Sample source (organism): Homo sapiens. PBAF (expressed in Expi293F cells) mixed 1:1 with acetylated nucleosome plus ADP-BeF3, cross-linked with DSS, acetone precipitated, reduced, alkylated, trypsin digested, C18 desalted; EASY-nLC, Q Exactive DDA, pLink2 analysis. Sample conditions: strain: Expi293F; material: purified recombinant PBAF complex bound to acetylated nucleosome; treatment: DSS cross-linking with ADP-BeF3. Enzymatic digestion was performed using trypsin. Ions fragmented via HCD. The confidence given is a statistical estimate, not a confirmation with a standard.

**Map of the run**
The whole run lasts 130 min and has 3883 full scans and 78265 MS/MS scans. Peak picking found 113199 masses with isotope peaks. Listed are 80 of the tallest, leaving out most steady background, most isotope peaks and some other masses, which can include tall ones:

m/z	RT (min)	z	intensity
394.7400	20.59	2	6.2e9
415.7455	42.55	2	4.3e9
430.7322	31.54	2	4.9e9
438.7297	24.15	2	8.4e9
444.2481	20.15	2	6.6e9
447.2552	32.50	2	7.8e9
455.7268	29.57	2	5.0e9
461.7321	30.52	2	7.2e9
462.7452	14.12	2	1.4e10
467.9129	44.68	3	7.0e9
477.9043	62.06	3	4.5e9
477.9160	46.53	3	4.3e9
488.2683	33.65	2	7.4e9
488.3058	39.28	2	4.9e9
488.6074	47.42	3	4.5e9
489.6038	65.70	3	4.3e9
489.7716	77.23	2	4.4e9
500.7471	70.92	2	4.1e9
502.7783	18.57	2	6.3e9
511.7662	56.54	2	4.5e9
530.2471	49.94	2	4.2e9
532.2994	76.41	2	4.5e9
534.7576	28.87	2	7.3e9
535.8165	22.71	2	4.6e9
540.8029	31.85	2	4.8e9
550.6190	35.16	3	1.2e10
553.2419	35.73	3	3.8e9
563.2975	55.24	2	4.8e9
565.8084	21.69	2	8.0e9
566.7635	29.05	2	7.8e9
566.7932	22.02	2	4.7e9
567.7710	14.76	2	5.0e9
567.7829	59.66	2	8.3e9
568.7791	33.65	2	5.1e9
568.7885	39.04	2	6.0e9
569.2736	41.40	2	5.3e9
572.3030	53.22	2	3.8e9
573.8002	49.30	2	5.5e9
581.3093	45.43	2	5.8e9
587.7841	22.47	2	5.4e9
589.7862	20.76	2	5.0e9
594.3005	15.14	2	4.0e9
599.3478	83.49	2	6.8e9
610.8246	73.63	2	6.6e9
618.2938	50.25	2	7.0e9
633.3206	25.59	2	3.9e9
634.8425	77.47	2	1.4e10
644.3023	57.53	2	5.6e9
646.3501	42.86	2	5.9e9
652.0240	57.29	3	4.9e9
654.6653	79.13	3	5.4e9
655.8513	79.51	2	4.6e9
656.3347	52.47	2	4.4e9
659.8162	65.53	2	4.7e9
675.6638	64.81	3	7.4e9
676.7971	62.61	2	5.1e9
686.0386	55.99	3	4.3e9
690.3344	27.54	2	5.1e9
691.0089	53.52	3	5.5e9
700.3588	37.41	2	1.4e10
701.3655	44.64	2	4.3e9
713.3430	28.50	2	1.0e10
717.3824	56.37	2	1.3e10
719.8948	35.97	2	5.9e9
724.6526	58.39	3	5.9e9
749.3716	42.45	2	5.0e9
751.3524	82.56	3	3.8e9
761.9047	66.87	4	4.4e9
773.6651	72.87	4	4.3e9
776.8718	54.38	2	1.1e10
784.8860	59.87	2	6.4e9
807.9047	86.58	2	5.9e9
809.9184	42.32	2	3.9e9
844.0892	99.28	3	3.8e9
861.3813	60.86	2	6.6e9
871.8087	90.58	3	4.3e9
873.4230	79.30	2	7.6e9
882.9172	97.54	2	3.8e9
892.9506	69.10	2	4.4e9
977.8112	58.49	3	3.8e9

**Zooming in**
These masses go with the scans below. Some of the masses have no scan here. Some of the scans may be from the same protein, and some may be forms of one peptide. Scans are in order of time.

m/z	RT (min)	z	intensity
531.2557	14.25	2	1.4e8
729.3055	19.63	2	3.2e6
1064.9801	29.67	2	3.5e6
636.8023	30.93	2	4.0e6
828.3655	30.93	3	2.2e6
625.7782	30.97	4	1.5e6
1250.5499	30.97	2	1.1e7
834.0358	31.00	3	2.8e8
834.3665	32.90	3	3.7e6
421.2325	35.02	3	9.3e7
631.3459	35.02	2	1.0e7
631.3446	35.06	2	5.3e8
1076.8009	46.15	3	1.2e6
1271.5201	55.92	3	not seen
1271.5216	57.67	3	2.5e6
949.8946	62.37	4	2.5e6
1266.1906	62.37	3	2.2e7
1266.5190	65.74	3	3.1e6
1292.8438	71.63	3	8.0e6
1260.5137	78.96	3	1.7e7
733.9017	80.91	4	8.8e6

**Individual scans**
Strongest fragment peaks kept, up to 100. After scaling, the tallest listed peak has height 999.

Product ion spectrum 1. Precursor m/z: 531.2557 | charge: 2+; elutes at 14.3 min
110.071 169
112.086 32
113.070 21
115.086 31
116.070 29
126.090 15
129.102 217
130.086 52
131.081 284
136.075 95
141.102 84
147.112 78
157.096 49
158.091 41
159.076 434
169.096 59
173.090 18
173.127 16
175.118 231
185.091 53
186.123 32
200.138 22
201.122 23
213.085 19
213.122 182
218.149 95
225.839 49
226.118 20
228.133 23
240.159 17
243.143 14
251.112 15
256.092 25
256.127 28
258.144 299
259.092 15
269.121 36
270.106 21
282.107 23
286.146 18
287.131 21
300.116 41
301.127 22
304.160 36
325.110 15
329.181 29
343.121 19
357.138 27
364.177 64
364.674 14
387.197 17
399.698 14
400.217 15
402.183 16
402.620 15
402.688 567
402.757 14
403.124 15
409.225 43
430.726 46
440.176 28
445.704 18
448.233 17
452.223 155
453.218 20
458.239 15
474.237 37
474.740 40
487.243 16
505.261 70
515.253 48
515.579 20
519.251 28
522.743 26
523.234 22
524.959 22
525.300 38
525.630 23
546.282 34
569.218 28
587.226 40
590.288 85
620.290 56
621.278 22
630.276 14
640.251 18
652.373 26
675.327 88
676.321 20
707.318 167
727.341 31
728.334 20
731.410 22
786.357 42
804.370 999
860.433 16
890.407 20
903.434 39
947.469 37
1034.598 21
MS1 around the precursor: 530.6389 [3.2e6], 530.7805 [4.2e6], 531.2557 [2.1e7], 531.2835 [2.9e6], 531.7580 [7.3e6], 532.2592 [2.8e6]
Leading candidate: SAVPSDGTEAK (very strong)
Protein: B-cell CLL/lymphoma 7 protein family member A (BCL7A, Q4VC05)
Annotation:
y1+ +K	147.112
y2+ +A	218.149
y5+ +GTE	505.261
y6+ +D	620.290
y7+ +S	707.318
y8+ +P	804.370
y8++	402.688
y9+ +V	903.434
y9++	452.223
b2+ +SA	159.076
b3+ +V	258.144
y1-H2O+	129.102
y1-NH3+	130.086
y2-H2O+	200.138
y2-NH3+	201.122
y3-H2O+	329.181
y8-H2O+	786.357
a2+	131.081
prec-NH3++	522.743
internal PS-CO	157.096
internal PS	185.091
internal PSD-H2O	282.107
internal PSD	300.116
internal PSDG	357.138
internal PSDGTE	587.226

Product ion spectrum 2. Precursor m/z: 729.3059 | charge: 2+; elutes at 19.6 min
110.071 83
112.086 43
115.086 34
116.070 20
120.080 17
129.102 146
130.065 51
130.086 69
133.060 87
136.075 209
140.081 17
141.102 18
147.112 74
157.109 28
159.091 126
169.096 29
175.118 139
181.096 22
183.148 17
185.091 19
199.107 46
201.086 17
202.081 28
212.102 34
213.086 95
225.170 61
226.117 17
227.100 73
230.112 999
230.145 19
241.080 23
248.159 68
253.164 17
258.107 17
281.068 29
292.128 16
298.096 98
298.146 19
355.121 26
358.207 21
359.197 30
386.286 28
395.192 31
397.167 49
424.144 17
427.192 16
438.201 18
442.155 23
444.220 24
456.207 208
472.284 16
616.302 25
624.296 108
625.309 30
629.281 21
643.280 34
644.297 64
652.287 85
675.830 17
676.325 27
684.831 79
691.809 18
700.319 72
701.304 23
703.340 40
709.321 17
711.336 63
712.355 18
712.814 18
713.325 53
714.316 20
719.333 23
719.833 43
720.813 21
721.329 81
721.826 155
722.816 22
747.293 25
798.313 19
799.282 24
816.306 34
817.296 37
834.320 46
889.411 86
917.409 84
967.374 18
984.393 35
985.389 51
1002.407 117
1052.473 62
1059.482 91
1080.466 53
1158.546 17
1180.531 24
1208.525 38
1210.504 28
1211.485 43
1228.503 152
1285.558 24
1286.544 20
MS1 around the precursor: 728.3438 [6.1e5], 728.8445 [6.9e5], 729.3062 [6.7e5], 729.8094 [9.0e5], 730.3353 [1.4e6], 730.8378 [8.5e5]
Leading candidate: QENSSNSSPAPEPN (strong)
Protein: B-cell CLL/lymphoma 7 protein family member A (BCL7A, Q4VC05)
Annotation:
y1+ +N	133.060
y2+ +P	230.112
y4+ +PE	456.207
y6+ +PA	624.296
b2+ +QE	258.107
b7+	747.293
b8+ +S	834.320
b10+ +PA	1002.407
b12+ +PE	1228.503
y2-H2O+	212.102
y2-NH3+	213.086
y4-H2O+	438.201
b2-NH3+	241.080
b3-NH3+	355.121
b4-NH3+	442.155
b8-H2O+	816.306
b8-NH3+	817.296
b10-H2O+	984.393
b10-NH3+	985.389
b12-NH3+	1211.485
internal PAPE	395.192

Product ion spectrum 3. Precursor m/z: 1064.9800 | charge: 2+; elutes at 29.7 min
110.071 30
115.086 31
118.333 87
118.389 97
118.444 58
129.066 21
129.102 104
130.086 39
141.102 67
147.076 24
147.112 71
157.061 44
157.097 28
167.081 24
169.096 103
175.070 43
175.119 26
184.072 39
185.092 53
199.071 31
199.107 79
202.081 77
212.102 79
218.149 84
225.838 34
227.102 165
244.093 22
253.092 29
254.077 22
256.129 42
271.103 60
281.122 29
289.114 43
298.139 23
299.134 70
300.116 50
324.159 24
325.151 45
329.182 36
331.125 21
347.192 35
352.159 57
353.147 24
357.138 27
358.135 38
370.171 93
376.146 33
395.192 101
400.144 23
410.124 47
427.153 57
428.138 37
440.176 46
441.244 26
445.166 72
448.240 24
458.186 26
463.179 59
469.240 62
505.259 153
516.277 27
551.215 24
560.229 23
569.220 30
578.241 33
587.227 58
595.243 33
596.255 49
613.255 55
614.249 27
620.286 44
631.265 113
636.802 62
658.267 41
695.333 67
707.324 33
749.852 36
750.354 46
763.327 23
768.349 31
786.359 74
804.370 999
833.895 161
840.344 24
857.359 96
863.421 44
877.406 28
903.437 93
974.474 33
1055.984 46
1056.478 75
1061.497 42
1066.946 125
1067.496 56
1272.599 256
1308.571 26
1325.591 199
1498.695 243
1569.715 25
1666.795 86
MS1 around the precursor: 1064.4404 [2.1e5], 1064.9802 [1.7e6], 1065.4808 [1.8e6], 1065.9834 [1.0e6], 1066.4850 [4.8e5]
Relative to scan 1, this peptide measures about 1067.45 Da heavier. The peaks in common include scan 1's y1+, y2+, y5+, y6+, y7+, y8+ and y9+. Moved by the same mass: scan 1's b3+ to 1325.591 (b14+ here).
Leading candidate: SSNSSPAPEPNSAVPSDGTEAK (very strong)
Protein: B-cell CLL/lymphoma 7 protein family member A (BCL7A, Q4VC05)
Annotation:
y1+ +K	147.112
y2+ +A	218.149
y3+ +E	347.192
y4+ +T	448.240
y5+ +G	505.259
y6+ +D	620.286
y7+ +S	707.324
y8+ +P	804.370
y9+ +V	903.437
y10+ +A	974.474
y11+ +S	1061.497
y13+ +PN	1272.599
y13++	636.802
y15+ +PE	1498.695
y15++	749.852
y17+ +PA	1666.795
y17++	833.895
y18++ +S	877.406
b2+ +SS	175.070
b3+ +N	289.114
b4+ +S	376.146
b5+ +S	463.179
b6+ +P	560.229
b7+ +A	631.265
b9+ +PE	857.359
b14+	1325.591
y1-H2O+	129.102
y1-NH3+	130.086
y3-H2O+	329.182
y8-H2O+	786.359
b2-H2O+	157.061
b3-H2O+	271.103
b4-H2O+	358.135
b5-H2O+	445.166
b7-H2O+	613.255
b14-NH3+	1308.571
a2+	147.076
prec-H2O++	1055.984
internal PA-CO	141.102
internal SP-CO	157.097
internal SP-H2O	167.081
internal PA	169.096
internal SN-H2O	184.072
internal SP	185.092
internal PE-CO	199.107
internal SN	202.081
internal PN	212.102
internal PE	227.102
internal SPA	256.129
internal PNS-H2O	281.122
internal APE	298.139
internal PNS	299.134
internal PSD	300.116
internal PSDG	357.138
internal PNSA	370.171
internal PAPE	395.192
internal PSDGT	458.186
internal PNSAV	469.240
internal PSDGTE	587.227
y15++ M+1	750.354
prec-H2O++ M+1	1056.478

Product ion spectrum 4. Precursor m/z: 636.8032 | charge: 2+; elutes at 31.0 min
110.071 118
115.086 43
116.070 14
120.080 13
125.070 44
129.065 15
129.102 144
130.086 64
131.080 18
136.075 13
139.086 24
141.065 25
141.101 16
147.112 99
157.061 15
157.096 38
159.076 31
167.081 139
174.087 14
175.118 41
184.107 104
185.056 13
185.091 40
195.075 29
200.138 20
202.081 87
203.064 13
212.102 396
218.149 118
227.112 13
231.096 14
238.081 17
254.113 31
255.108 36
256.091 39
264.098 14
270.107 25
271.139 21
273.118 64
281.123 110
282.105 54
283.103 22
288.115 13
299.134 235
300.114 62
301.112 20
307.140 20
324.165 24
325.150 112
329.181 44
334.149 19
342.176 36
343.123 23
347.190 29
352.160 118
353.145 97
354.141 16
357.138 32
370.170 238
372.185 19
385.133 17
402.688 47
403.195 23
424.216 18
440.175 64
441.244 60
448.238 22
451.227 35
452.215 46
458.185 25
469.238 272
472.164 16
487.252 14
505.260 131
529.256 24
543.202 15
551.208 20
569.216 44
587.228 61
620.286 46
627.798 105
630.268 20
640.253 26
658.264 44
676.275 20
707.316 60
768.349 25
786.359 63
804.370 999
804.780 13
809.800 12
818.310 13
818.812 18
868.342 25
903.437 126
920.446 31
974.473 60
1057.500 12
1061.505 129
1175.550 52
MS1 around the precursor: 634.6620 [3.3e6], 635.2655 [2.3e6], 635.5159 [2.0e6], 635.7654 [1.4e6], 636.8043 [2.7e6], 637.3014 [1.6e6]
Against scan 1, this peptide measures about 211.09 Da heavier. The peaks in common include scan 1's y1+, y2+, y5+, y6+, y7+, y8+, y8++ and y9+. Moved by the same mass: that scan's b2+ to 370.170 (b4+ here), b3+ to 469.238 (b5+ here).
Leading candidate: PNSAVPSDGTEAK (very strong)
Protein: B-cell CLL/lymphoma 7 protein family member A (BCL7A, Q4VC05)
Annotation:
y1+ +K	147.112
y2+ +A	218.149
y3+ +E	347.190
y4+ +T	448.238
y5+ +G	505.260
y6+ +D	620.286
y7+ +S	707.316
y8+ +P	804.370
y8++	402.688
y9+ +V	903.437
y10+ +A	974.473
y11+ +S	1061.505
y12+ +N	1175.550
b2+ +PN	212.102
b3+ +S	299.134
b4+ +A	370.170
b5+ +V	469.238
b8+ +PSD	768.349
y1-H2O+	129.102
y1-NH3+	130.086
y2-H2O+	200.138
y3-H2O+	329.181
y5-H2O+	487.252
y8-H2O+	786.359
b2-NH3+	195.075
b3-H2O+	281.123
b3-NH3+	282.105
b4-H2O+	352.160
b4-NH3+	353.145
b5-H2O+	451.227
b5-NH3+	452.215
a2+	184.107
a3+	271.139
a4+	342.176
a5+	441.244
prec-H2O++	627.798
internal SA-CO	131.080
internal SA-H2O	141.065
internal PS-CO	157.096
internal SA	159.076
internal PS-H2O	167.081
internal NS-CO	174.087
internal SD-H2O	185.056
internal PS	185.091
internal NS	202.081
internal SD	203.064
internal TE	231.096
internal NSA-H2O	255.108
internal GTE-H2O	270.107
internal NSA	273.118
internal GTE	288.115
internal PSDG	357.138
internal NSAV	372.185
internal PSDGT	458.185
internal PSDGTE	587.228

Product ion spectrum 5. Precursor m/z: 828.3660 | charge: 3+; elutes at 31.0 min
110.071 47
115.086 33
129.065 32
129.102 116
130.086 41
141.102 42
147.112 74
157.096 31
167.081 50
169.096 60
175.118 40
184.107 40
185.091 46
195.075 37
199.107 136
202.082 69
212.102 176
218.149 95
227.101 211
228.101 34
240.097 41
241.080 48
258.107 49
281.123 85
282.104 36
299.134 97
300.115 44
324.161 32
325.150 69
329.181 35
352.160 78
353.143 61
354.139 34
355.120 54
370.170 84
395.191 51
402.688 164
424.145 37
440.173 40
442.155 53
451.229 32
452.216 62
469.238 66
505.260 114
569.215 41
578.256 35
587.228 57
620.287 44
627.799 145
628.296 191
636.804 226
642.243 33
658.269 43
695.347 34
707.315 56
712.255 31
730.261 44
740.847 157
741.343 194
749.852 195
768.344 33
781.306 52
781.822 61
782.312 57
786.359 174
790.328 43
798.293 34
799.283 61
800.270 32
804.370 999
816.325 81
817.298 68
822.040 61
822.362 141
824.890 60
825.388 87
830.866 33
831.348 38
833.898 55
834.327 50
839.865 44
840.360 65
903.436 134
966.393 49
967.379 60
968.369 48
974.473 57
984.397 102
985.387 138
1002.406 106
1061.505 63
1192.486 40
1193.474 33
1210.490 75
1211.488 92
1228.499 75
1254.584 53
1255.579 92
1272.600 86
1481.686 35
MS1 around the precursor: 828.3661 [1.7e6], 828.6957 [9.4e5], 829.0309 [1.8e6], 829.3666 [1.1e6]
Against scan 3, this peptide measures about 354.13 Da heavier. Shared peaks include that scan's y8+, y9+, y10+, y11+, y13+, y13++, y15++ and y17++. Moved by the same mass: that scan's b4+ to 730.261 (b7+ here), b5+ to 817.298 (b8+ here), b7+ to 985.387 (b10+ here).
Leading candidate: [Gln->pyro-Glu]-QENSSNSSPAPEPNSAVPSDGTEAK (strong)
Protein: B-cell CLL/lymphoma 7 protein family member A (BCL7A, Q4VC05)
Annotation:
y1+ +K	147.112
y2+ +A	218.149
y5+ +GTE	505.260
y6+ +D	620.287
y7+ +S	707.315
y8+ +P	804.370
y8++	402.688
y9+ +V	903.436
y10+ +A	974.473
y11+ +S	1061.505
y13+ +PN	1272.600
y13++	636.804
y15++ +PE	749.852
y17++ +PA	833.898
b2+ +[Gln->pyro-Glu]-QE	241.080
b3+ +N	355.120
b4+ +S	442.155
b7+ +SNS	730.261
b8+ +S	817.298
b10+ +PA	985.387
y1-H2O+	129.102
y1-NH3+	130.086
y3-H2O+	329.181
y8-H2O+	786.359
y13-H2O+	1254.584
y13-NH3+	1255.579
y13-H2O++	627.799
y13-NH3++	628.296
y15-H2O++	740.847
y15-NH3++	741.343
y17-H2O++	824.890
y17-NH3++	825.388
b4-H2O+	424.145
b7-H2O+	712.255
b8-H2O+	799.283
b8-NH3+	800.270
b10-H2O+	967.379
b12-H2O+	1193.474
prec-H2O+++	822.362
internal PA-CO	141.102
internal SP-CO	157.096
internal SP-H2O	167.081
internal PA	169.096
internal PN-CO	184.107
internal SP	185.091
internal PE-CO	199.107
internal NS	202.082
internal PN	212.102
internal PE	227.101
internal PNS-H2O	281.123
internal PNS	299.134
internal PSD	300.115
internal PNSA	370.170
internal PAPE	395.191
internal PNSAV	469.238
internal PSDGTE	587.228

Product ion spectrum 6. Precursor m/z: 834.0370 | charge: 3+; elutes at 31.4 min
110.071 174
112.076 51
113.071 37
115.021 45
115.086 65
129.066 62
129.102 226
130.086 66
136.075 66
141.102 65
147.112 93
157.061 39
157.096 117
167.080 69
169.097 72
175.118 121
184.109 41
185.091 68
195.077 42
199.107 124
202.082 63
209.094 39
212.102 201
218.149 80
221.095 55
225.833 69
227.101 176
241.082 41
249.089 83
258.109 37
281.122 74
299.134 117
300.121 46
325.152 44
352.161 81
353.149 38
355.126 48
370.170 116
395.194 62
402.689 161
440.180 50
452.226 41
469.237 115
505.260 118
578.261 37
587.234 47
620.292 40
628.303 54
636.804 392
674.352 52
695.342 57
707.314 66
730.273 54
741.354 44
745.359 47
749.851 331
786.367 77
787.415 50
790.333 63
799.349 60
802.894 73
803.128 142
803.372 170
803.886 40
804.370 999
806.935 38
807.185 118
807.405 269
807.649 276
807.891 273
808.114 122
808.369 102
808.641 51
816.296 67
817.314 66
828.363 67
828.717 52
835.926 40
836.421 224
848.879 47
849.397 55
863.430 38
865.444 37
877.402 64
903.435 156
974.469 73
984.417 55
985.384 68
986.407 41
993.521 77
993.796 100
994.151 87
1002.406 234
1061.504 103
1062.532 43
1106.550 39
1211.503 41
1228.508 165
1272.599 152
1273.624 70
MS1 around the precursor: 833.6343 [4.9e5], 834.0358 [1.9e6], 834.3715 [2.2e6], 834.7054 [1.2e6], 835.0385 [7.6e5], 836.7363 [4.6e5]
Relative to scan 5, this peptide measures about 17.01 Da heavier. Shared peaks include scan 5's y8+, y8++, y9+, y10+, y11+, y13+, y13++ and y15++. Moved by the same mass: that scan's b10+ to 1002.406.
Leading candidate: QENSSNSSPAPEPNSAVPSDGTEAK (very strong)
Protein: B-cell CLL/lymphoma 7 protein family member A (BCL7A, Q4VC05)
Annotation:
y1+ +K	147.112
y2+ +A	218.149
y5+ +GTE	505.260
y6+ +D	620.292
y7+ +S	707.314
y8+ +P	804.370
y8++	402.689
y9+ +V	903.435
y9++	452.226
y10+ +A	974.469
y11+ +S	1061.504
y13+ +PN	1272.599
y13++	636.804
y15++ +PE	749.851
y18++ +SPA	877.402
b2+ +QE	258.109
b10+	1002.406
b12+ +PE	1228.508
y1-H2O+	129.102
y1-NH3+	130.086
y8-H2O+	786.367
b2-NH3+	241.082
b3-NH3+	355.126
b10-NH3+	985.384
prec-NH3+++	828.363
internal PNS-H2O	281.122
internal PNS	299.134
internal PNSA	370.170
internal PAPE	395.194
internal PNSAV	469.237

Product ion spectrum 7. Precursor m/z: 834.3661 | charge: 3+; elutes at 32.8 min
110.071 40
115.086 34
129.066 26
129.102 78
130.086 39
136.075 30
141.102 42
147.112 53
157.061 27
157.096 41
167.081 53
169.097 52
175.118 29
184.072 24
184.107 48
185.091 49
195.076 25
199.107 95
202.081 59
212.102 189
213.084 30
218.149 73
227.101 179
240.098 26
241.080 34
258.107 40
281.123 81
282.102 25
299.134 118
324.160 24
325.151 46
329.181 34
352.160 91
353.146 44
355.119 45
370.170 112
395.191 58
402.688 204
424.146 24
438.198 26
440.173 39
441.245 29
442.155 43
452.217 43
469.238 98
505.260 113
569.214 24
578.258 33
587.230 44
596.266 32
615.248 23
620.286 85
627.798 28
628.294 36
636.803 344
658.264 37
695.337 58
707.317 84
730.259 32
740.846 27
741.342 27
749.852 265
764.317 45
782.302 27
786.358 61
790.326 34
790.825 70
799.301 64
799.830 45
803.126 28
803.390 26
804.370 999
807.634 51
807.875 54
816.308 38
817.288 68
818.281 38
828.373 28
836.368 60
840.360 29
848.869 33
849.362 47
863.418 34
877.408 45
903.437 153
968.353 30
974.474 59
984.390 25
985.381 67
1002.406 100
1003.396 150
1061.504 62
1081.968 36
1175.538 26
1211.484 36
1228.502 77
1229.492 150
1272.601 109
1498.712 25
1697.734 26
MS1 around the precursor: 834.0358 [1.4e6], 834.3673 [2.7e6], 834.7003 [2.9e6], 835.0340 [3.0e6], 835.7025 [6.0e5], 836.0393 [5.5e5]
Compared with scan 6, the neutral mass is about 0.99 Da heavier. The peaks in common include that scan's y9+, y9++, y10+, y11+, y13+, y13++, y15++ and y18++. Shifted by that mass: that scan's b10+ to 1003.396, b12+ to 1229.492.
Leading candidate: QENSSN[Deamidated]SSPAPEPNSAVPSDGTEAK (moderate) or QEN[Deamidated]SSNSSPAPEPNSAVPSDGTEAK (very weak) or QENSSNSSPAPEPNSAVPSDGTEAK with an M+1 precursor (very weak)
Protein: B-cell CLL/lymphoma 7 protein family member A (BCL7A, Q4VC05)
Annotation for the leading candidate:
y1+ +K	147.112
y2+ +A	218.149
y5+ +GTE	505.260
y6+ +D	620.286
y7+ +S	707.317
y8+ +P	804.370
y8++	402.688
y9+ +V	903.437
y9++	452.217
y10+ +A	974.474
y11+ +S	1061.504
y12+ +N	1175.538
y13+ +P	1272.601
y13++	636.803
y15++ +PE	749.852
y18++ +SPA	877.408
b2+ +QE	258.107
b10+	1003.396
b12+ +PE	1229.492
y1-H2O+	129.102
y1-NH3+	130.086
y3-H2O+	329.181
y8-H2O+	786.358
y13-H2O++	627.798
y13-NH3++	628.294
y15-H2O++	740.846
y15-NH3++	741.342
b2-H2O+	240.098
b2-NH3+	241.080
b3-NH3+	355.119
b4-NH3+	442.155
b7-H2O+	730.259
b8-H2O+	817.288
b8-NH3+	818.281
b10-H2O+	985.381
b12-H2O+	1211.484
internal PA-CO	141.102
internal SP-CO	157.096
internal SP-H2O	167.081
internal PA	169.097
internal NS-H2O	184.072
internal PN-CO	184.107
internal SP	185.091
internal PE-CO	199.107
internal NS	202.081
internal PN	212.102
internal PE	227.101
internal PNS-H2O	281.123
internal PNS	299.134
internal PNSA	370.170
internal PAPE	395.191
internal PEPN	438.198
internal PNSAV	469.238
internal PSDGTE	587.230
internal PEPNSA	596.266

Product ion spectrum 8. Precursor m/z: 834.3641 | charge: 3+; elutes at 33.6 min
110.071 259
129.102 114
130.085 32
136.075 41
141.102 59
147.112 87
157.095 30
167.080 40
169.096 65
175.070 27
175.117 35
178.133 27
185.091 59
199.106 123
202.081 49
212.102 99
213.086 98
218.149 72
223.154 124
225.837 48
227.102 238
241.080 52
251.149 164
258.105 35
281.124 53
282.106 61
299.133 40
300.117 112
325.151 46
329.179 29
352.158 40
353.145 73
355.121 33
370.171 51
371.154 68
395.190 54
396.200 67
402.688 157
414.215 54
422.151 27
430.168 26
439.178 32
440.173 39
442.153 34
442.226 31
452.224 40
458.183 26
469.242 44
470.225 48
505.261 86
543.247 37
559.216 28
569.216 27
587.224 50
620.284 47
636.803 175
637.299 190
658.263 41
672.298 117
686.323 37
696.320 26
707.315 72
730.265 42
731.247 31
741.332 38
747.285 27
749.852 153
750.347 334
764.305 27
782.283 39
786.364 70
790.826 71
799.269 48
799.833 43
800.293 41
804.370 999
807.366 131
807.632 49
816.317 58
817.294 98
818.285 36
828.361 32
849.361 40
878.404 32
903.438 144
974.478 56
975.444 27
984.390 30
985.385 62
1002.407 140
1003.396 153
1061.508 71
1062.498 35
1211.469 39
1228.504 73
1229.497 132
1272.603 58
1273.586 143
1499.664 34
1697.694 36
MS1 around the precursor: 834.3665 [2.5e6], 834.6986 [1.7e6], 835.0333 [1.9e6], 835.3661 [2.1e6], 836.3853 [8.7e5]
Against scan 6, this peptide measures about 0.98 Da heavier. Recurring here: scan 6's y6+, y7+, y8+, y8++, y9+, y9++, y10+ and y11+. Moved by the same mass, divided by the ion's charge: that scan's y13+ to 1273.586, y13++ to 637.299, y15++ to 750.347.
Leading candidate: QENSSNSSPAPEPN[Deamidated]SAVPSDGTEAK (strong)
Protein: B-cell CLL/lymphoma 7 protein family member A (BCL7A, Q4VC05)
Annotation:
y1+ +K	147.112
y2+ +A	218.149
y5+ +GTE	505.261
y6+ +D	620.284
y7+ +S	707.315
y8+ +P	804.370
y8++	402.688
y9+ +V	903.438
y9++	452.224
y10+ +A	974.478
y11+ +S	1061.508
y13+ +PN[Deamidated]	1273.586
y13++	637.299
y15+ +PE	1499.664
y15++	750.347
b2+ +QE	258.105
b7+	747.285
b10+ +SPA	1002.407
b12+ +PE	1228.504
b17+	1697.694
y1-H2O+	129.102
y1-NH3+	130.085
y3-H2O+	329.179
y8-H2O+	786.364
y15-H2O++	741.332
b2-NH3+	241.080
b3-NH3+	355.121
b4-NH3+	442.153
b7-NH3+	730.265
b8-H2O+	816.317
b8-NH3+	817.294
b10-H2O+	984.390
b10-NH3+	985.385
b12-NH3+	1211.469
prec-H2O+++	828.361
internal PA-CO	141.102
internal SP-CO	157.095
internal SP-H2O	167.080
internal PA	169.096
internal SS	175.070
internal SP	185.091
internal PE-CO	199.106
internal NS	202.081
internal PN[Deamidated]	213.086
internal PE	227.102
internal PN[Deamidated]S-H2O	282.106
internal PN[Deamidated]S	300.117
internal PN[Deamidated]SA	371.154
internal PAPE	395.190
internal PEPN[Deamidated]	439.178
internal PSDGT	458.183
internal PN[Deamidated]SAV	470.225
internal PSDGTE	587.224

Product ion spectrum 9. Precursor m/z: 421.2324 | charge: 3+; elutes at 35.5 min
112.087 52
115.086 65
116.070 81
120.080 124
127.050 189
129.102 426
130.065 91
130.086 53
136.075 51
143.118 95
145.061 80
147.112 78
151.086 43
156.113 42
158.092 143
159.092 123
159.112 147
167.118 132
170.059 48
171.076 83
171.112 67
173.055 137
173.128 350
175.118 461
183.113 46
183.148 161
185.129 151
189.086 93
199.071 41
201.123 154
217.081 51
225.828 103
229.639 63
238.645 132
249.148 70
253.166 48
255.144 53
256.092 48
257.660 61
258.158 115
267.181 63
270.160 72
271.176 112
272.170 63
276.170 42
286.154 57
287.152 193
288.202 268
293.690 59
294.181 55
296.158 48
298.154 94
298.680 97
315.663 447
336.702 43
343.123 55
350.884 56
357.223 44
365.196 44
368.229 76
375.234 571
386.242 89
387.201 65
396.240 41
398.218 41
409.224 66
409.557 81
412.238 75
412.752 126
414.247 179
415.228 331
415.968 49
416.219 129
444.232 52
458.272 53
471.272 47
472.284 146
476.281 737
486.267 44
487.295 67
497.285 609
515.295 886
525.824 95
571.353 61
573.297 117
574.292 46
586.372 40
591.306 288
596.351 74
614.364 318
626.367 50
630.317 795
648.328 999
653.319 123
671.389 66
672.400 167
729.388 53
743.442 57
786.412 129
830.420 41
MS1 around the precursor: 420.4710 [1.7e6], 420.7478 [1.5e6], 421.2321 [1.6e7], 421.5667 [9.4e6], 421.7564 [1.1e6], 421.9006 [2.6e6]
Leading candidate: KWVTVGDTSLR (very strong)
Protein: B-cell CLL/lymphoma 7 protein family member A (BCL7A, Q4VC05) (or a close relative)
Annotation:
y1+ +R	175.118
y2+ +L	288.202
y3+ +S	375.234
y4+ +T	476.281
y4++	238.645
y5+ +D	591.306
y5++	296.158
y6+ +G	648.328
b2++ +KW	158.092
b3+ +V	414.247
b4+ +T	515.295
b5+ +V	614.364
b6+ +G	671.389
b7+ +D	786.412
b8++ +T	444.232
y2-NH3+	271.176
y3-H2O+	357.223
y4-H2O+	458.272
y4-H2O++	229.639
y5-H2O+	573.297
y5-H2O++	287.152
y6-H2O+	630.317
y6-H2O++	315.663
y7-H2O+	729.388
y7-H2O++	365.196
b2-NH3+	298.154
b3-H2O+	396.240
b4-H2O+	497.285
b4-H2O++	249.148
b5-H2O+	596.351
b5-H2O++	298.680
a5+	586.372
prec-H2O+++	415.228
internal GD-CO	145.061
internal TS-H2O	171.076
internal GD	173.055
internal VT-CO	173.128
internal VT-H2O	183.113
internal TS	189.086
internal DT-H2O	199.071
internal VT	201.123
internal DT	217.081
internal WV-CO	258.158
internal WV	286.154
internal WVT	387.201
internal WVTV	486.267
immonium R-NH3	112.087
immonium W	159.092

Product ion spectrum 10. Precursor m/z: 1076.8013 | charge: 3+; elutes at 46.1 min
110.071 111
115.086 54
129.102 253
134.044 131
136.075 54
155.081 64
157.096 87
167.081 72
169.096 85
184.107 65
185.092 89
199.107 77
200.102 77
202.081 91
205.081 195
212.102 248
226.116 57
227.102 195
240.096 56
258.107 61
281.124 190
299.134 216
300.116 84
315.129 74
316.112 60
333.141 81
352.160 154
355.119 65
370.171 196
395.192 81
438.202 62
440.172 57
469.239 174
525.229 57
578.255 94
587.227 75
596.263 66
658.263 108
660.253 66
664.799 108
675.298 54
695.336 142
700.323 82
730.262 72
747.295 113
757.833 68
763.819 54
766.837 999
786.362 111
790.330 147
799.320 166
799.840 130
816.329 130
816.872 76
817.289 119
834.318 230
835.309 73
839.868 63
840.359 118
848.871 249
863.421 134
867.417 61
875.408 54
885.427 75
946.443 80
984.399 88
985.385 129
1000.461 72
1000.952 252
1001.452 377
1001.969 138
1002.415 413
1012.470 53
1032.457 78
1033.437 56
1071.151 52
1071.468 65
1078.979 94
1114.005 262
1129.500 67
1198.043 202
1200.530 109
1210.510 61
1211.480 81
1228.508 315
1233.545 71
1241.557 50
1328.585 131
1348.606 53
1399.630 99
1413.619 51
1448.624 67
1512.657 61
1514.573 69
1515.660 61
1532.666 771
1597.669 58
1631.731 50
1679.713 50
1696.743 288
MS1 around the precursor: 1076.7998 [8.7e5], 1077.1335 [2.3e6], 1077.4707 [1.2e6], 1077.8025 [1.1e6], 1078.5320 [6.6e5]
Relative to scan 6, the neutral mass is about 728.29 Da heavier. Recurring here: that scan's b2+, b10+ and b12+. Shifted by that mass: that scan's y1+ to 875.408 (y8+ here), y2+ to 946.443 (y9+ here), y5+ to 1233.545 (y12+ here), y6+ to 1348.606 (y13+ here), y8+ to 1532.666 (y15+ here).
Leading candidate: QENSSNSSPAPEPNSAVPSDGTEAKVDEAQAD (very strong)
Protein: B-cell CLL/lymphoma 7 protein family member A (BCL7A, Q4VC05)
Annotation:
y1+ +D	134.044
y2+ +A	205.081
y3+ +Q	333.141
y8+	875.408
y8++	438.202
y9+ +A	946.443
y12+ +GTE	1233.545
y13+ +D	1348.606
y15+ +PS	1532.666
y15++	766.837
y16+ +V	1631.731
y20++	1000.952
y22++ +PE	1114.005
y24++ +PA	1198.043
b2+ +QE	258.107
b6+	660.253
b7+ +S	747.295
b8+ +S	834.318
b10+ +PA	1002.415
b12+ +PE	1228.508
b16+	1597.669
b17+ +V	1696.743
b25++	1241.557
b29++	1448.624
b30++ +Q	1512.657
y3-H2O+	315.129
y3-NH3+	316.112
y15-NH3+	1515.660
y15-H2O++	757.833
b2-H2O+	240.096
b3-NH3+	355.119
b7-NH3+	730.262
b8-NH3+	817.289
b10-H2O+	984.399
b10-NH3+	985.385
b12-H2O+	1210.510
b12-NH3+	1211.480
b17-NH3+	1679.713
prec-NH3+++	1071.151
internal SP-CO	157.096
internal SP-H2O	167.081
internal PA	169.096
internal PN-CO	184.107
internal SP	185.092
internal PE-CO	199.107
internal AQ	200.102
internal NS	202.081
internal PN	212.102
internal PE	227.102
internal PNS-H2O	281.124
internal PNS	299.134
internal PSD	300.116
internal PNSA	370.171
internal PAPE	395.192
internal PNSAV	469.239
internal PEPNS	525.229
internal PSDGTE	587.227
internal PEPNSA	596.263
y20++ M+1	1001.452

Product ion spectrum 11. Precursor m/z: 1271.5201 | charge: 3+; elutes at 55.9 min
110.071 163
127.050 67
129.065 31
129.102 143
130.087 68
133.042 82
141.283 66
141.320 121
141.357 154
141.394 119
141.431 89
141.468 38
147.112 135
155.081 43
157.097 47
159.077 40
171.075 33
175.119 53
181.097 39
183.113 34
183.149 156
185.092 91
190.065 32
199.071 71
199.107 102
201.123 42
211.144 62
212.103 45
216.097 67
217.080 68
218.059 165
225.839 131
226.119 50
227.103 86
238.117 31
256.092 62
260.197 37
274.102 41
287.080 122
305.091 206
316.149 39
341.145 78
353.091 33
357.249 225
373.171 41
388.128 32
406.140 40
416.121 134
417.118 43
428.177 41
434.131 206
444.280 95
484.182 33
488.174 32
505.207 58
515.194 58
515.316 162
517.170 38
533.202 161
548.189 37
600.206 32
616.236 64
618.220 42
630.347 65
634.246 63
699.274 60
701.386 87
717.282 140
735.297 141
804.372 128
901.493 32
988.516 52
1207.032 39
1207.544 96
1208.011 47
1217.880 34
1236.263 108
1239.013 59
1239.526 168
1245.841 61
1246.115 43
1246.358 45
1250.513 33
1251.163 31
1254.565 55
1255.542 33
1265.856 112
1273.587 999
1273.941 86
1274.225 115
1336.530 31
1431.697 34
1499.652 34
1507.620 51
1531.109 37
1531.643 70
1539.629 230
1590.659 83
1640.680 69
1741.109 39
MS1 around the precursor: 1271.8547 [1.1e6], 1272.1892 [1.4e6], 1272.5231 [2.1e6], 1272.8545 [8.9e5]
Leading candidate: C[Carbamidomethyl]GSEVTTPENSSSPGMMDM[Oxidation]HDDNSNQSSIADASPIK (very weak) or C[Carbamidomethyl]GSEVTTPENSSSPGMM[Oxidation]DMHDDNSNQSSIADASPIK (very weak) or C[Carbamidomethyl]GSEVTTPENSSSPGM[Oxidation]MDMHDDNSNQSSIADASPIK (very weak) or C[Carbamidomethyl]GSEVTTPENSSSP[Oxidation]GMMDMHDDNSNQSSIADASPIK (very weak)
Too few site-determining ions to place the modification firmly.
Protein: B-cell CLL/lymphoma 7 protein family member A (BCL7A, Q4VC05)
Annotation for the leading candidate:
y1+ +K	147.112
y2+ +I	260.197
y3+ +P	357.249
y4+ +S	444.280
y5+ +A	515.316
y6+ +D	630.347
y7+ +A	701.386
y9+ +SI	901.493
y10+ +S	988.516
y14+	1431.697
y23++	1239.013
y29++	1539.629
y31++ +TT	1640.680
b2+ +C[Carbamidomethyl]G	218.059
b3+ +S	305.091
b4+ +E	434.131
b5+ +V	533.202
b6+ +T	634.246
b7+ +T	735.297
b13+	1336.530
y1-H2O+	129.102
y1-NH3+	130.087
y29-NH3++	1531.109
b3-H2O+	287.080
b4-H2O+	416.121
b5-H2O+	515.194
b6-H2O+	616.236
b7-H2O+	717.282
a1+	133.042
a2+	190.065
a4+	406.140
a5+	505.207
prec-NH3+++	1265.856
internal GSE-H2O	256.092
internal GSE	274.102
internal SEV	316.149
internal PEN	341.145
internal GSEV	373.171
internal PENS	428.177
immonium H	110.071

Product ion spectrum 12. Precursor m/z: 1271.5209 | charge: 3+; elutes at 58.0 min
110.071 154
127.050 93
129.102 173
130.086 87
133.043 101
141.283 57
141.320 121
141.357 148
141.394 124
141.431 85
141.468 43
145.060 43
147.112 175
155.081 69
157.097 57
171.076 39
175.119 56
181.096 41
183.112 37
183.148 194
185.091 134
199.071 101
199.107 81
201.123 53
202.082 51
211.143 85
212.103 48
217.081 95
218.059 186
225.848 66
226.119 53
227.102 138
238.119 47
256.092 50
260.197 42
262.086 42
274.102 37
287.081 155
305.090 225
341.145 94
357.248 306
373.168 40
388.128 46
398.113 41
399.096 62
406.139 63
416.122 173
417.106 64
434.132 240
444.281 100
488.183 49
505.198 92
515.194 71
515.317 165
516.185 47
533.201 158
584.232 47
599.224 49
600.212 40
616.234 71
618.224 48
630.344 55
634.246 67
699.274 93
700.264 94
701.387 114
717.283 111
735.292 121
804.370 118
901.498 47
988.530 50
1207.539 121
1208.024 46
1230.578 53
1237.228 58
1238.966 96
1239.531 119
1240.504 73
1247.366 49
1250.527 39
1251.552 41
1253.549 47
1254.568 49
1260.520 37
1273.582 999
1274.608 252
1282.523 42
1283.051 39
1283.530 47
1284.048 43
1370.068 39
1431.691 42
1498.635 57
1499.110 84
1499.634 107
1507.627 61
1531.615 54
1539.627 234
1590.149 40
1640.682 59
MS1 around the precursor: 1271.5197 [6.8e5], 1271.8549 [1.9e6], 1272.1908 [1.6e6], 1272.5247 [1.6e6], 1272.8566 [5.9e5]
Leading candidate: C[Carbamidomethyl]GSEVTTPENSSSPGMMDM[Oxidation]HDDNSNQSSIADASPIK (very weak) or C[Carbamidomethyl]GSEVTTPENSSSPGMM[Oxidation]DMHDDNSNQSSIADASPIK (very weak) or C[Carbamidomethyl]GSEVTTPENSSSPGM[Oxidation]MDMHDDNSNQSSIADASPIK (very weak) or C[Carbamidomethyl]GSEVTTPENSSSP[Oxidation]GMMDMHDDNSNQSSIADASPIK (very weak)
Too few site-determining ions to place the modification firmly.
Protein: B-cell CLL/lymphoma 7 protein family member A (BCL7A, Q4VC05)
Annotation for the leading candidate:
y1+ +K	147.112
y2+ +I	260.197
y3+ +P	357.248
y4+ +S	444.281
y5+ +A	515.317
y6+ +D	630.344
y7+ +A	701.387
y9+ +SI	901.498
y10+ +S	988.530
y14+	1431.691
y24++	1282.523
y29++	1539.627
y30++ +T	1590.149
y31++ +T	1640.682
b2+ +C[Carbamidomethyl]G	218.059
b3+ +S	305.090
b4+ +E	434.132
b5+ +V	533.201
b6+ +T	634.246
b7+ +T	735.292
y1-H2O+	129.102
y1-NH3+	130.086
y24-CH4SO++	1250.527
y29-CH4SO++	1507.627
b3-H2O+	287.081
b4-H2O+	416.122
b5-H2O+	515.194
b6-H2O+	616.234
b7-H2O+	717.283
a1+	133.043
a4+	406.139
internal GSE-H2O	256.092
internal GSE	274.102
internal PEN	341.145
internal GSEV	373.168
immonium H	110.071

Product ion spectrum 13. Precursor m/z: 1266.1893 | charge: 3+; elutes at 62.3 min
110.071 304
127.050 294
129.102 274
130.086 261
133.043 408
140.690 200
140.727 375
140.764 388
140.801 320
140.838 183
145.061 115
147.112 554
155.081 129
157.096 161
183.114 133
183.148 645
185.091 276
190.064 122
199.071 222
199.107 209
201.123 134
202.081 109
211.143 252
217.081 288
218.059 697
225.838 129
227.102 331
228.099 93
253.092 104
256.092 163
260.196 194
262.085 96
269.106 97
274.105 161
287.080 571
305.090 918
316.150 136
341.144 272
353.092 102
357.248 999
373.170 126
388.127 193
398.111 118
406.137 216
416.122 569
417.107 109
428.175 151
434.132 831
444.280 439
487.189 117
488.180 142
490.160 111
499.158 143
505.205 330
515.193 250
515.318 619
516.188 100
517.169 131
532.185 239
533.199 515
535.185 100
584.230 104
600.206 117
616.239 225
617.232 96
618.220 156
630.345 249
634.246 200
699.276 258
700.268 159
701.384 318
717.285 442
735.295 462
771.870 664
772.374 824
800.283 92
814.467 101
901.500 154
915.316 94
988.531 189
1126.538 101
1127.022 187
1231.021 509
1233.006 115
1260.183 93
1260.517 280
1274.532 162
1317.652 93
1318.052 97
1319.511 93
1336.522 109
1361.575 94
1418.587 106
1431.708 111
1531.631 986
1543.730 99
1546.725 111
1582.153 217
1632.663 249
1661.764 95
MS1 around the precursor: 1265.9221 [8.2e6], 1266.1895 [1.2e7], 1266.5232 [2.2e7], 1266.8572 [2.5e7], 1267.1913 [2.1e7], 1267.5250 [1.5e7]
Leading candidate: C[Carbamidomethyl]GSEVTTPENSSSPGMMDMHDDNSNQSSIADASPIK (very strong)
Protein: B-cell CLL/lymphoma 7 protein family member A (BCL7A, Q4VC05)
Annotation:
y1+ +K	147.112
y2+ +I	260.196
y3+ +P	357.248
y4+ +S	444.280
y5+ +A	515.318
y6+ +D	630.345
y7+ +A	701.384
y8+ +I	814.467
y9+ +S	901.500
y10+ +S	988.531
y13+ +SNQ	1317.652
y14+ +N	1431.708
y15+ +D	1546.725
y16+ +D	1661.764
y23++	1231.021
y24++ +S	1274.532
y25++ +S	1318.052
y26++ +S	1361.575
y27++ +N	1418.587
y29++ +PE	1531.631
y30++ +T	1582.153
y31++ +T	1632.663
b2+ +C[Carbamidomethyl]G	218.059
b3+ +S	305.090
b4+ +E	434.132
b5+ +V	533.199
b6+ +T	634.246
b7+ +T	735.295
b13+	1336.522
y1-H2O+	129.102
y1-NH3+	130.086
b3-H2O+	287.080
b4-H2O+	416.122
b5-H2O+	515.193
b6-H2O+	616.239
b7-H2O+	717.285
b13-NH3+	1319.511
a1+	133.043
a2+	190.064
a4+	406.137
a5+	505.205
prec-H2O+++	1260.183
prec-NH3+++	1260.517
internal GS-H2O	127.050
internal GS	145.061
internal PG	155.081
internal SP-CO	157.096
internal PI-CO	183.148
internal SP	185.091
internal SE-H2O	199.071
internal TP	199.107
internal VT	201.123
internal NS	202.081
internal PI	211.143
internal SE	217.081
internal PE	227.102
internal HD	253.092
internal MH	269.106
internal SEV	316.150
internal PEN	341.144
internal GSEV	373.170
internal PENS	428.175
internal DMHD	499.158
internal PGMMD	532.185
immonium H	110.071

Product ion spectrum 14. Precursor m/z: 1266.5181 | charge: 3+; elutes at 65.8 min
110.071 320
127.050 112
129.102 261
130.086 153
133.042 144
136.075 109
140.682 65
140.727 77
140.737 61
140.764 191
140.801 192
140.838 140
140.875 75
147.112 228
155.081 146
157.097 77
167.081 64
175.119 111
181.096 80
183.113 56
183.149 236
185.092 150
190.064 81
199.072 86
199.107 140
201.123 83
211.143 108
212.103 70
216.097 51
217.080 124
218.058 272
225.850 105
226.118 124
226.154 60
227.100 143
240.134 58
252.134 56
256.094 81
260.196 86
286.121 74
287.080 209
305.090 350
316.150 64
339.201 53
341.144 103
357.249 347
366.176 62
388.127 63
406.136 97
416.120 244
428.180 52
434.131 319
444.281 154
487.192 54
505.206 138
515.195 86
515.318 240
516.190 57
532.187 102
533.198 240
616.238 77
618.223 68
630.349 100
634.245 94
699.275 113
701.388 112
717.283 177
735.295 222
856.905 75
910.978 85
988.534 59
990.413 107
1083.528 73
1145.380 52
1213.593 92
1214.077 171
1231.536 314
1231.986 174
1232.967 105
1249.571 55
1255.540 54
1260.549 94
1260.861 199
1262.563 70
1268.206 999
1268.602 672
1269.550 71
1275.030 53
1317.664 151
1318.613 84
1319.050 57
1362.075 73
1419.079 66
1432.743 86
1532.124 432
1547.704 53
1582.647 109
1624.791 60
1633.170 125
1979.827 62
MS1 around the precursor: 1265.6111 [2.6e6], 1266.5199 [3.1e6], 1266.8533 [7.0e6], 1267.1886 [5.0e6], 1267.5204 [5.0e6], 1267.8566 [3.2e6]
Compared with scan 13, this peptide measures about 0.99 Da heavier. Shared peaks include scan 13's y2+, y3+, y4+, y5+, y6+, y7+, y10+ and y13+. Moved by the same mass, divided by the ion's charge: scan 13's y15+ to 1547.704, y24++ to 1275.030, y26++ to 1362.075, y27++ to 1419.079, y29++ to 1532.124.
Leading candidate: C[Carbamidomethyl]GSEVTTPENSSSPGMMDMHDDN[Deamidated]SNQSSIADASPIK (moderate) or C[Carbamidomethyl]GSEVTTPEN[Deamidated]SSSPGMMDMHDDNSNQSSIADASPIK (very weak)
Too few site-determining ions to place the modification firmly.
Protein: B-cell CLL/lymphoma 7 protein family member A (BCL7A, Q4VC05), if the peptide is right
Annotation for the leading candidate:
y1+ +K	147.112
y2+ +I	260.196
y3+ +P	357.249
y4+ +S	444.281
y5+ +A	515.318
y6+ +D	630.349
y7+ +A	701.388
y10+ +SSI	988.534
y13+ +SNQ	1317.664
y15+ +DN[Deamidated]	1547.704
y24++	1275.030
y26++ +SS	1362.075
y27++ +N	1419.079
y29++ +PE	1532.124
y30++ +T	1582.647
y31++ +T	1633.170
b2+ +C[Carbamidomethyl]G	218.058
b3+ +S	305.090
b4+ +E	434.131
b5+ +V	533.198
b6+ +T	634.245
b7+ +T	735.295
y1-H2O+	129.102
y1-NH3+	130.086
y12-NH3+	1213.593
b3-H2O+	287.080
b4-H2O+	416.120
b5-H2O+	515.195
b6-H2O+	616.238
b7-H2O+	717.283
a1+	133.042
a2+	190.064
a4+	406.136
a5+	505.206
prec-NH3+++	1260.861
internal PG	155.081
internal SP-CO	157.097
internal SP-H2O	167.081
internal TP-H2O	181.096
internal VT-H2O	183.113
internal PI-CO	183.149
internal SP	185.092
internal SE-H2O	199.072
internal TP	199.107
internal VT	201.123
internal PI	211.143
internal QS	216.097
internal SE	217.080
internal PE	227.100
internal PGM	286.121
internal SEV	316.150
internal PEN	341.144
internal PENS	428.180
internal PGMMD	532.187
immonium H	110.071

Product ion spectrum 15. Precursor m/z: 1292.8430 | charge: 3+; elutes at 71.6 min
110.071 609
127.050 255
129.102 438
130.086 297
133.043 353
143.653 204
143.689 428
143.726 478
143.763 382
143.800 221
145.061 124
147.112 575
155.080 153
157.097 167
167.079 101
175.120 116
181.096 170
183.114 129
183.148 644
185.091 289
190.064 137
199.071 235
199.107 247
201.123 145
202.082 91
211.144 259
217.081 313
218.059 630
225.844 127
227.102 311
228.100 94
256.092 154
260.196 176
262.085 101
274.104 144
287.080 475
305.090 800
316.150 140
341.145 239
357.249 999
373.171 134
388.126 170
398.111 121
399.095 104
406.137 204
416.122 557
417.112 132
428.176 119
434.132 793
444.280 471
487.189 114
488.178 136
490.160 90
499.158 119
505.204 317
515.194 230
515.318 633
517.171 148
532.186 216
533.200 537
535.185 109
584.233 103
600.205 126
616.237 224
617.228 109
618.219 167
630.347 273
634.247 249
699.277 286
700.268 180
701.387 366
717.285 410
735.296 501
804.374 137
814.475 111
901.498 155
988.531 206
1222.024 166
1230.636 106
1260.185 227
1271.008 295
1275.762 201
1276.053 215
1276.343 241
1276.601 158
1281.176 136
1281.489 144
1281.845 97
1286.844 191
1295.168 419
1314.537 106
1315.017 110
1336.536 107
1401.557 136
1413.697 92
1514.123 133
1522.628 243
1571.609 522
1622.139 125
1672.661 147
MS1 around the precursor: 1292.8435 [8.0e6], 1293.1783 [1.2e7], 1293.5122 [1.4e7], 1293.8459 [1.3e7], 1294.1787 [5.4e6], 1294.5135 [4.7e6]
Against scan 13, this peptide measures about 79.96 Da heavier. The peaks in common include that scan's y3+, y4+, y5+, y6+, y7+, y8+, y9+ and y10+. Shifted by that mass, divided by the ion's charge: scan 13's y23++ to 1271.008, y24++ to 1314.537, y26++ to 1401.557, y29++ to 1571.609, y30++ to 1622.139.
Leading candidate: C[Carbamidomethyl]GSEVTTPENSSSPGMMDMHDDNS[Phospho]NQSSIADASPIK (strong)
Protein: B-cell CLL/lymphoma 7 protein family member A (BCL7A, Q4VC05)
Annotation:
y1+ +K	147.112
y2+ +I	260.196
y3+ +P	357.249
y4+ +S	444.280
y5+ +A	515.318
y6+ +D	630.347
y7+ +A	701.387
y8+ +I	814.475
y9+ +S	901.498
y10+ +S	988.531
y12+ +NQ	1230.636
y23++	1271.008
y24++ +S	1314.537
y26++ +SS	1401.557
y29++ +PEN	1571.609
y30++ +T	1622.139
y31++ +T	1672.661
b2+ +C[Carbamidomethyl]G	218.059
b3+ +S	305.090
b4+ +E	434.132
b5+ +V	533.200
b6+ +T	634.247
b7+ +T	735.296
b13+	1336.536
y1-H2O+	129.102
y1-NH3+	130.086
y14-H3PO4+	1413.697
y23-H3PO4++	1222.024
y29-H3PO4++	1522.628
b3-H2O+	287.080
b4-H2O+	416.122
b5-H2O+	515.194
b6-H2O+	616.237
b7-H2O+	717.285
a1+	133.043
a2+	190.064
a4+	406.137
a5+	505.204
prec-H3PO4+++	1260.185
prec-H2O+++	1286.844
internal GS-H2O	127.050
internal GS	145.061
internal PG	155.080
internal SP-CO	157.097
internal TP-H2O	181.096
internal VT-H2O	183.114
internal PI-CO	183.148
internal SP	185.091
internal SE-H2O	199.071
internal TP	199.107
internal VT	201.123
internal NS	202.082
internal PI	211.144
internal SE	217.081
internal PE	227.102
internal GSE-H2O	256.092
internal GSE	274.104
internal SEV	316.150
internal PEN	341.145
internal GSEV	373.171
internal PENS	428.176
internal DMHD	499.158
internal PGMMD	532.186
immonium H	110.071

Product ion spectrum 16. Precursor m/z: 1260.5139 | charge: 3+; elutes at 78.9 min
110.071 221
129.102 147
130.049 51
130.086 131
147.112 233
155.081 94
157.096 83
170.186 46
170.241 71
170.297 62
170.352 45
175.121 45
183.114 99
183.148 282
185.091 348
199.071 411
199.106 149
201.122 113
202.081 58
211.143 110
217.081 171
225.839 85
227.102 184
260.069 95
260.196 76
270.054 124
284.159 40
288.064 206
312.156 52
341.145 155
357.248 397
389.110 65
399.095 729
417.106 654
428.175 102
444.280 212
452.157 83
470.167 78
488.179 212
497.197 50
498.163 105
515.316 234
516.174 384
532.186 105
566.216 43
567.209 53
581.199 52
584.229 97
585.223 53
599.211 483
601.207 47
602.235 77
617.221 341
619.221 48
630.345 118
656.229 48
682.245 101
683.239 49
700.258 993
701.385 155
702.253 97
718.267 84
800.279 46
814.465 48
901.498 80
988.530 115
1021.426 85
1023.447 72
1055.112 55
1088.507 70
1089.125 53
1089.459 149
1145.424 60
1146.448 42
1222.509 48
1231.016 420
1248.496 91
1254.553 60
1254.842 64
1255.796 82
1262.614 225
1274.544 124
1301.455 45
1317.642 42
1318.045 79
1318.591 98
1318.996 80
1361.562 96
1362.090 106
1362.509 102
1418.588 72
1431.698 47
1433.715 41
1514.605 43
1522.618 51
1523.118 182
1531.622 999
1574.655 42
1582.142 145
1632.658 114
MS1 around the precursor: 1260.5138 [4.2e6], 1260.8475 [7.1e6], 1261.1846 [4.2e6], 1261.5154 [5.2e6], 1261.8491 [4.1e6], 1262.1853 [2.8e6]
Compared with scan 13, the neutral mass is about 17.03 Da lighter. Shared peaks include that scan's y23++, y24++, y25++, y26++, y27++, y29++, y30++ and y31++. Moved by the same mass: scan 13's b3+ to 288.064, b4+ to 417.106, b5+ to 516.174, b6+ to 617.221, b7+ to 718.267.
Leading candidate: C[Pyro-carbamidomethyl]GSEVTTPENSSSPGMMDMHDDNSNQSSIADASPIK (moderate)
Protein: B-cell CLL/lymphoma 7 protein family member A (BCL7A, Q4VC05), if the peptide is right
Annotation:
y1+ +K	147.112
y2+ +I	260.196
y3+ +P	357.248
y4+ +S	444.280
y5+ +A	515.316
y6+ +D	630.345
y7+ +A	701.385
y8+ +I	814.465
y9+ +S	901.498
y10+ +S	988.530
y13+ +SNQ	1317.642
y14+ +N	1431.698
y23++	1231.016
y24++ +S	1274.544
y25++ +S	1318.045
y26++ +S	1361.562
y27++ +N	1418.588
y29++ +PE	1531.622
y30++ +T	1582.142
y31++ +T	1632.658
b3+ +C[Pyro-carbamidomethyl]GS	288.064
b4+ +E	417.106
b5+ +V	516.174
b6+ +T	617.221
b7+ +T	718.267
b11+	1145.424
y1-H2O+	129.102
y1-NH3+	130.086
y23-NH3++	1222.509
y29-H2O++	1522.618
y29-NH3++	1523.118
b3-H2O+	270.054
b4-H2O+	399.095
b5-H2O+	498.163
b6-H2O+	599.211
b7-H2O+	700.258
a3+	260.069
a4+	389.110
a5+	488.179
prec-NH3+++	1254.842
internal PG	155.081
internal SP-CO	157.096
internal VT-H2O	183.114
internal PI-CO	183.148
internal SP	185.091
internal SE-H2O	199.071
internal TP	199.106
internal VT	201.122
internal NS	202.081
internal PI	211.143
internal SE	217.081
internal PE	227.102
internal PEN	341.145
internal PENS	428.175
internal PGMMD	532.186
internal PENSSS	602.235
immonium H	110.071

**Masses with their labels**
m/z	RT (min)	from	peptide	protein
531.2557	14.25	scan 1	SAVPSDGTEAK	BCL7A
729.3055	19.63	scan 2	QENSSNSSPAPEPN	BCL7A
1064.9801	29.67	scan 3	SSNSSPAPEPNSAVPSDGTEAK	BCL7A
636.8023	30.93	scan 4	PNSAVPSDGTEAK	BCL7A
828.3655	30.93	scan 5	[Gln->pyro-Glu]-QENSSNSSPAPEPNSAVPSDGTEAK	BCL7A
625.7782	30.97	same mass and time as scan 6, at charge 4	QENSSNSSPAPEPNSAVPSDGTEAK	BCL7A
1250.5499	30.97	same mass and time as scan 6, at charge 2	QENSSNSSPAPEPNSAVPSDGTEAK	BCL7A
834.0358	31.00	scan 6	QENSSNSSPAPEPNSAVPSDGTEAK	BCL7A
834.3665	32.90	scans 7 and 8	QENSSNSSPAPEPN[Deamidated]SAVPSDGTEAK	BCL7A
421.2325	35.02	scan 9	KWVTVGDTSLR	BCL7A (or a close relative)
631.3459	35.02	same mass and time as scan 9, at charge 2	KWVTVGDTSLR	BCL7A (or a close relative)
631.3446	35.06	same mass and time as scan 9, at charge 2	KWVTVGDTSLR	BCL7A (or a close relative)
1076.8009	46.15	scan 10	QENSSNSSPAPEPNSAVPSDGTEAKVDEAQAD	BCL7A
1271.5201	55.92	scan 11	C[Carbamidomethyl]GSEVTTPENSSSPGMMDM[Oxidation]HDDNSNQSSIADASPIK (site uncertain)	BCL7A
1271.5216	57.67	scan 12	C[Carbamidomethyl]GSEVTTPENSSSPGMMDM[Oxidation]HDDNSNQSSIADASPIK (site uncertain)	BCL7A
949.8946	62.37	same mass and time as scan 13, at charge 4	C[Carbamidomethyl]GSEVTTPENSSSPGMMDMHDDNSNQSSIADASPIK	BCL7A
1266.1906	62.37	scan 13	C[Carbamidomethyl]GSEVTTPENSSSPGMMDMHDDNSNQSSIADASPIK	BCL7A
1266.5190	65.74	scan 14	C[Carbamidomethyl]GSEVTTPENSSSPGMMDMHDDN[Deamidated]SNQSSIADASPIK (uncertain)	BCL7A, if the peptide is right
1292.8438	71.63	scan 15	C[Carbamidomethyl]GSEVTTPENSSSPGMMDMHDDNS[Phospho]NQSSIADASPIK	BCL7A
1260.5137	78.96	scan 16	C[Pyro-carbamidomethyl]GSEVTTPENSSSPGMMDMHDDNSNQSSIADASPIK (uncertain)	BCL7A, if the peptide is right
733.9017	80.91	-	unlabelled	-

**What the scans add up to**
- Scans 1, 2, 3, 4, 5, 6, 7, 8, 9, 10, 11, 12, 13 and 15: 8 peptides of B-cell CLL/lymphoma 7 protein family member A (BCL7A, Q4VC05). These scans cover residues 34-44 and 71-138 of its 210 residues. 1 of the peptides could also come from a close relative. Scans 14 and 16 may belong here too.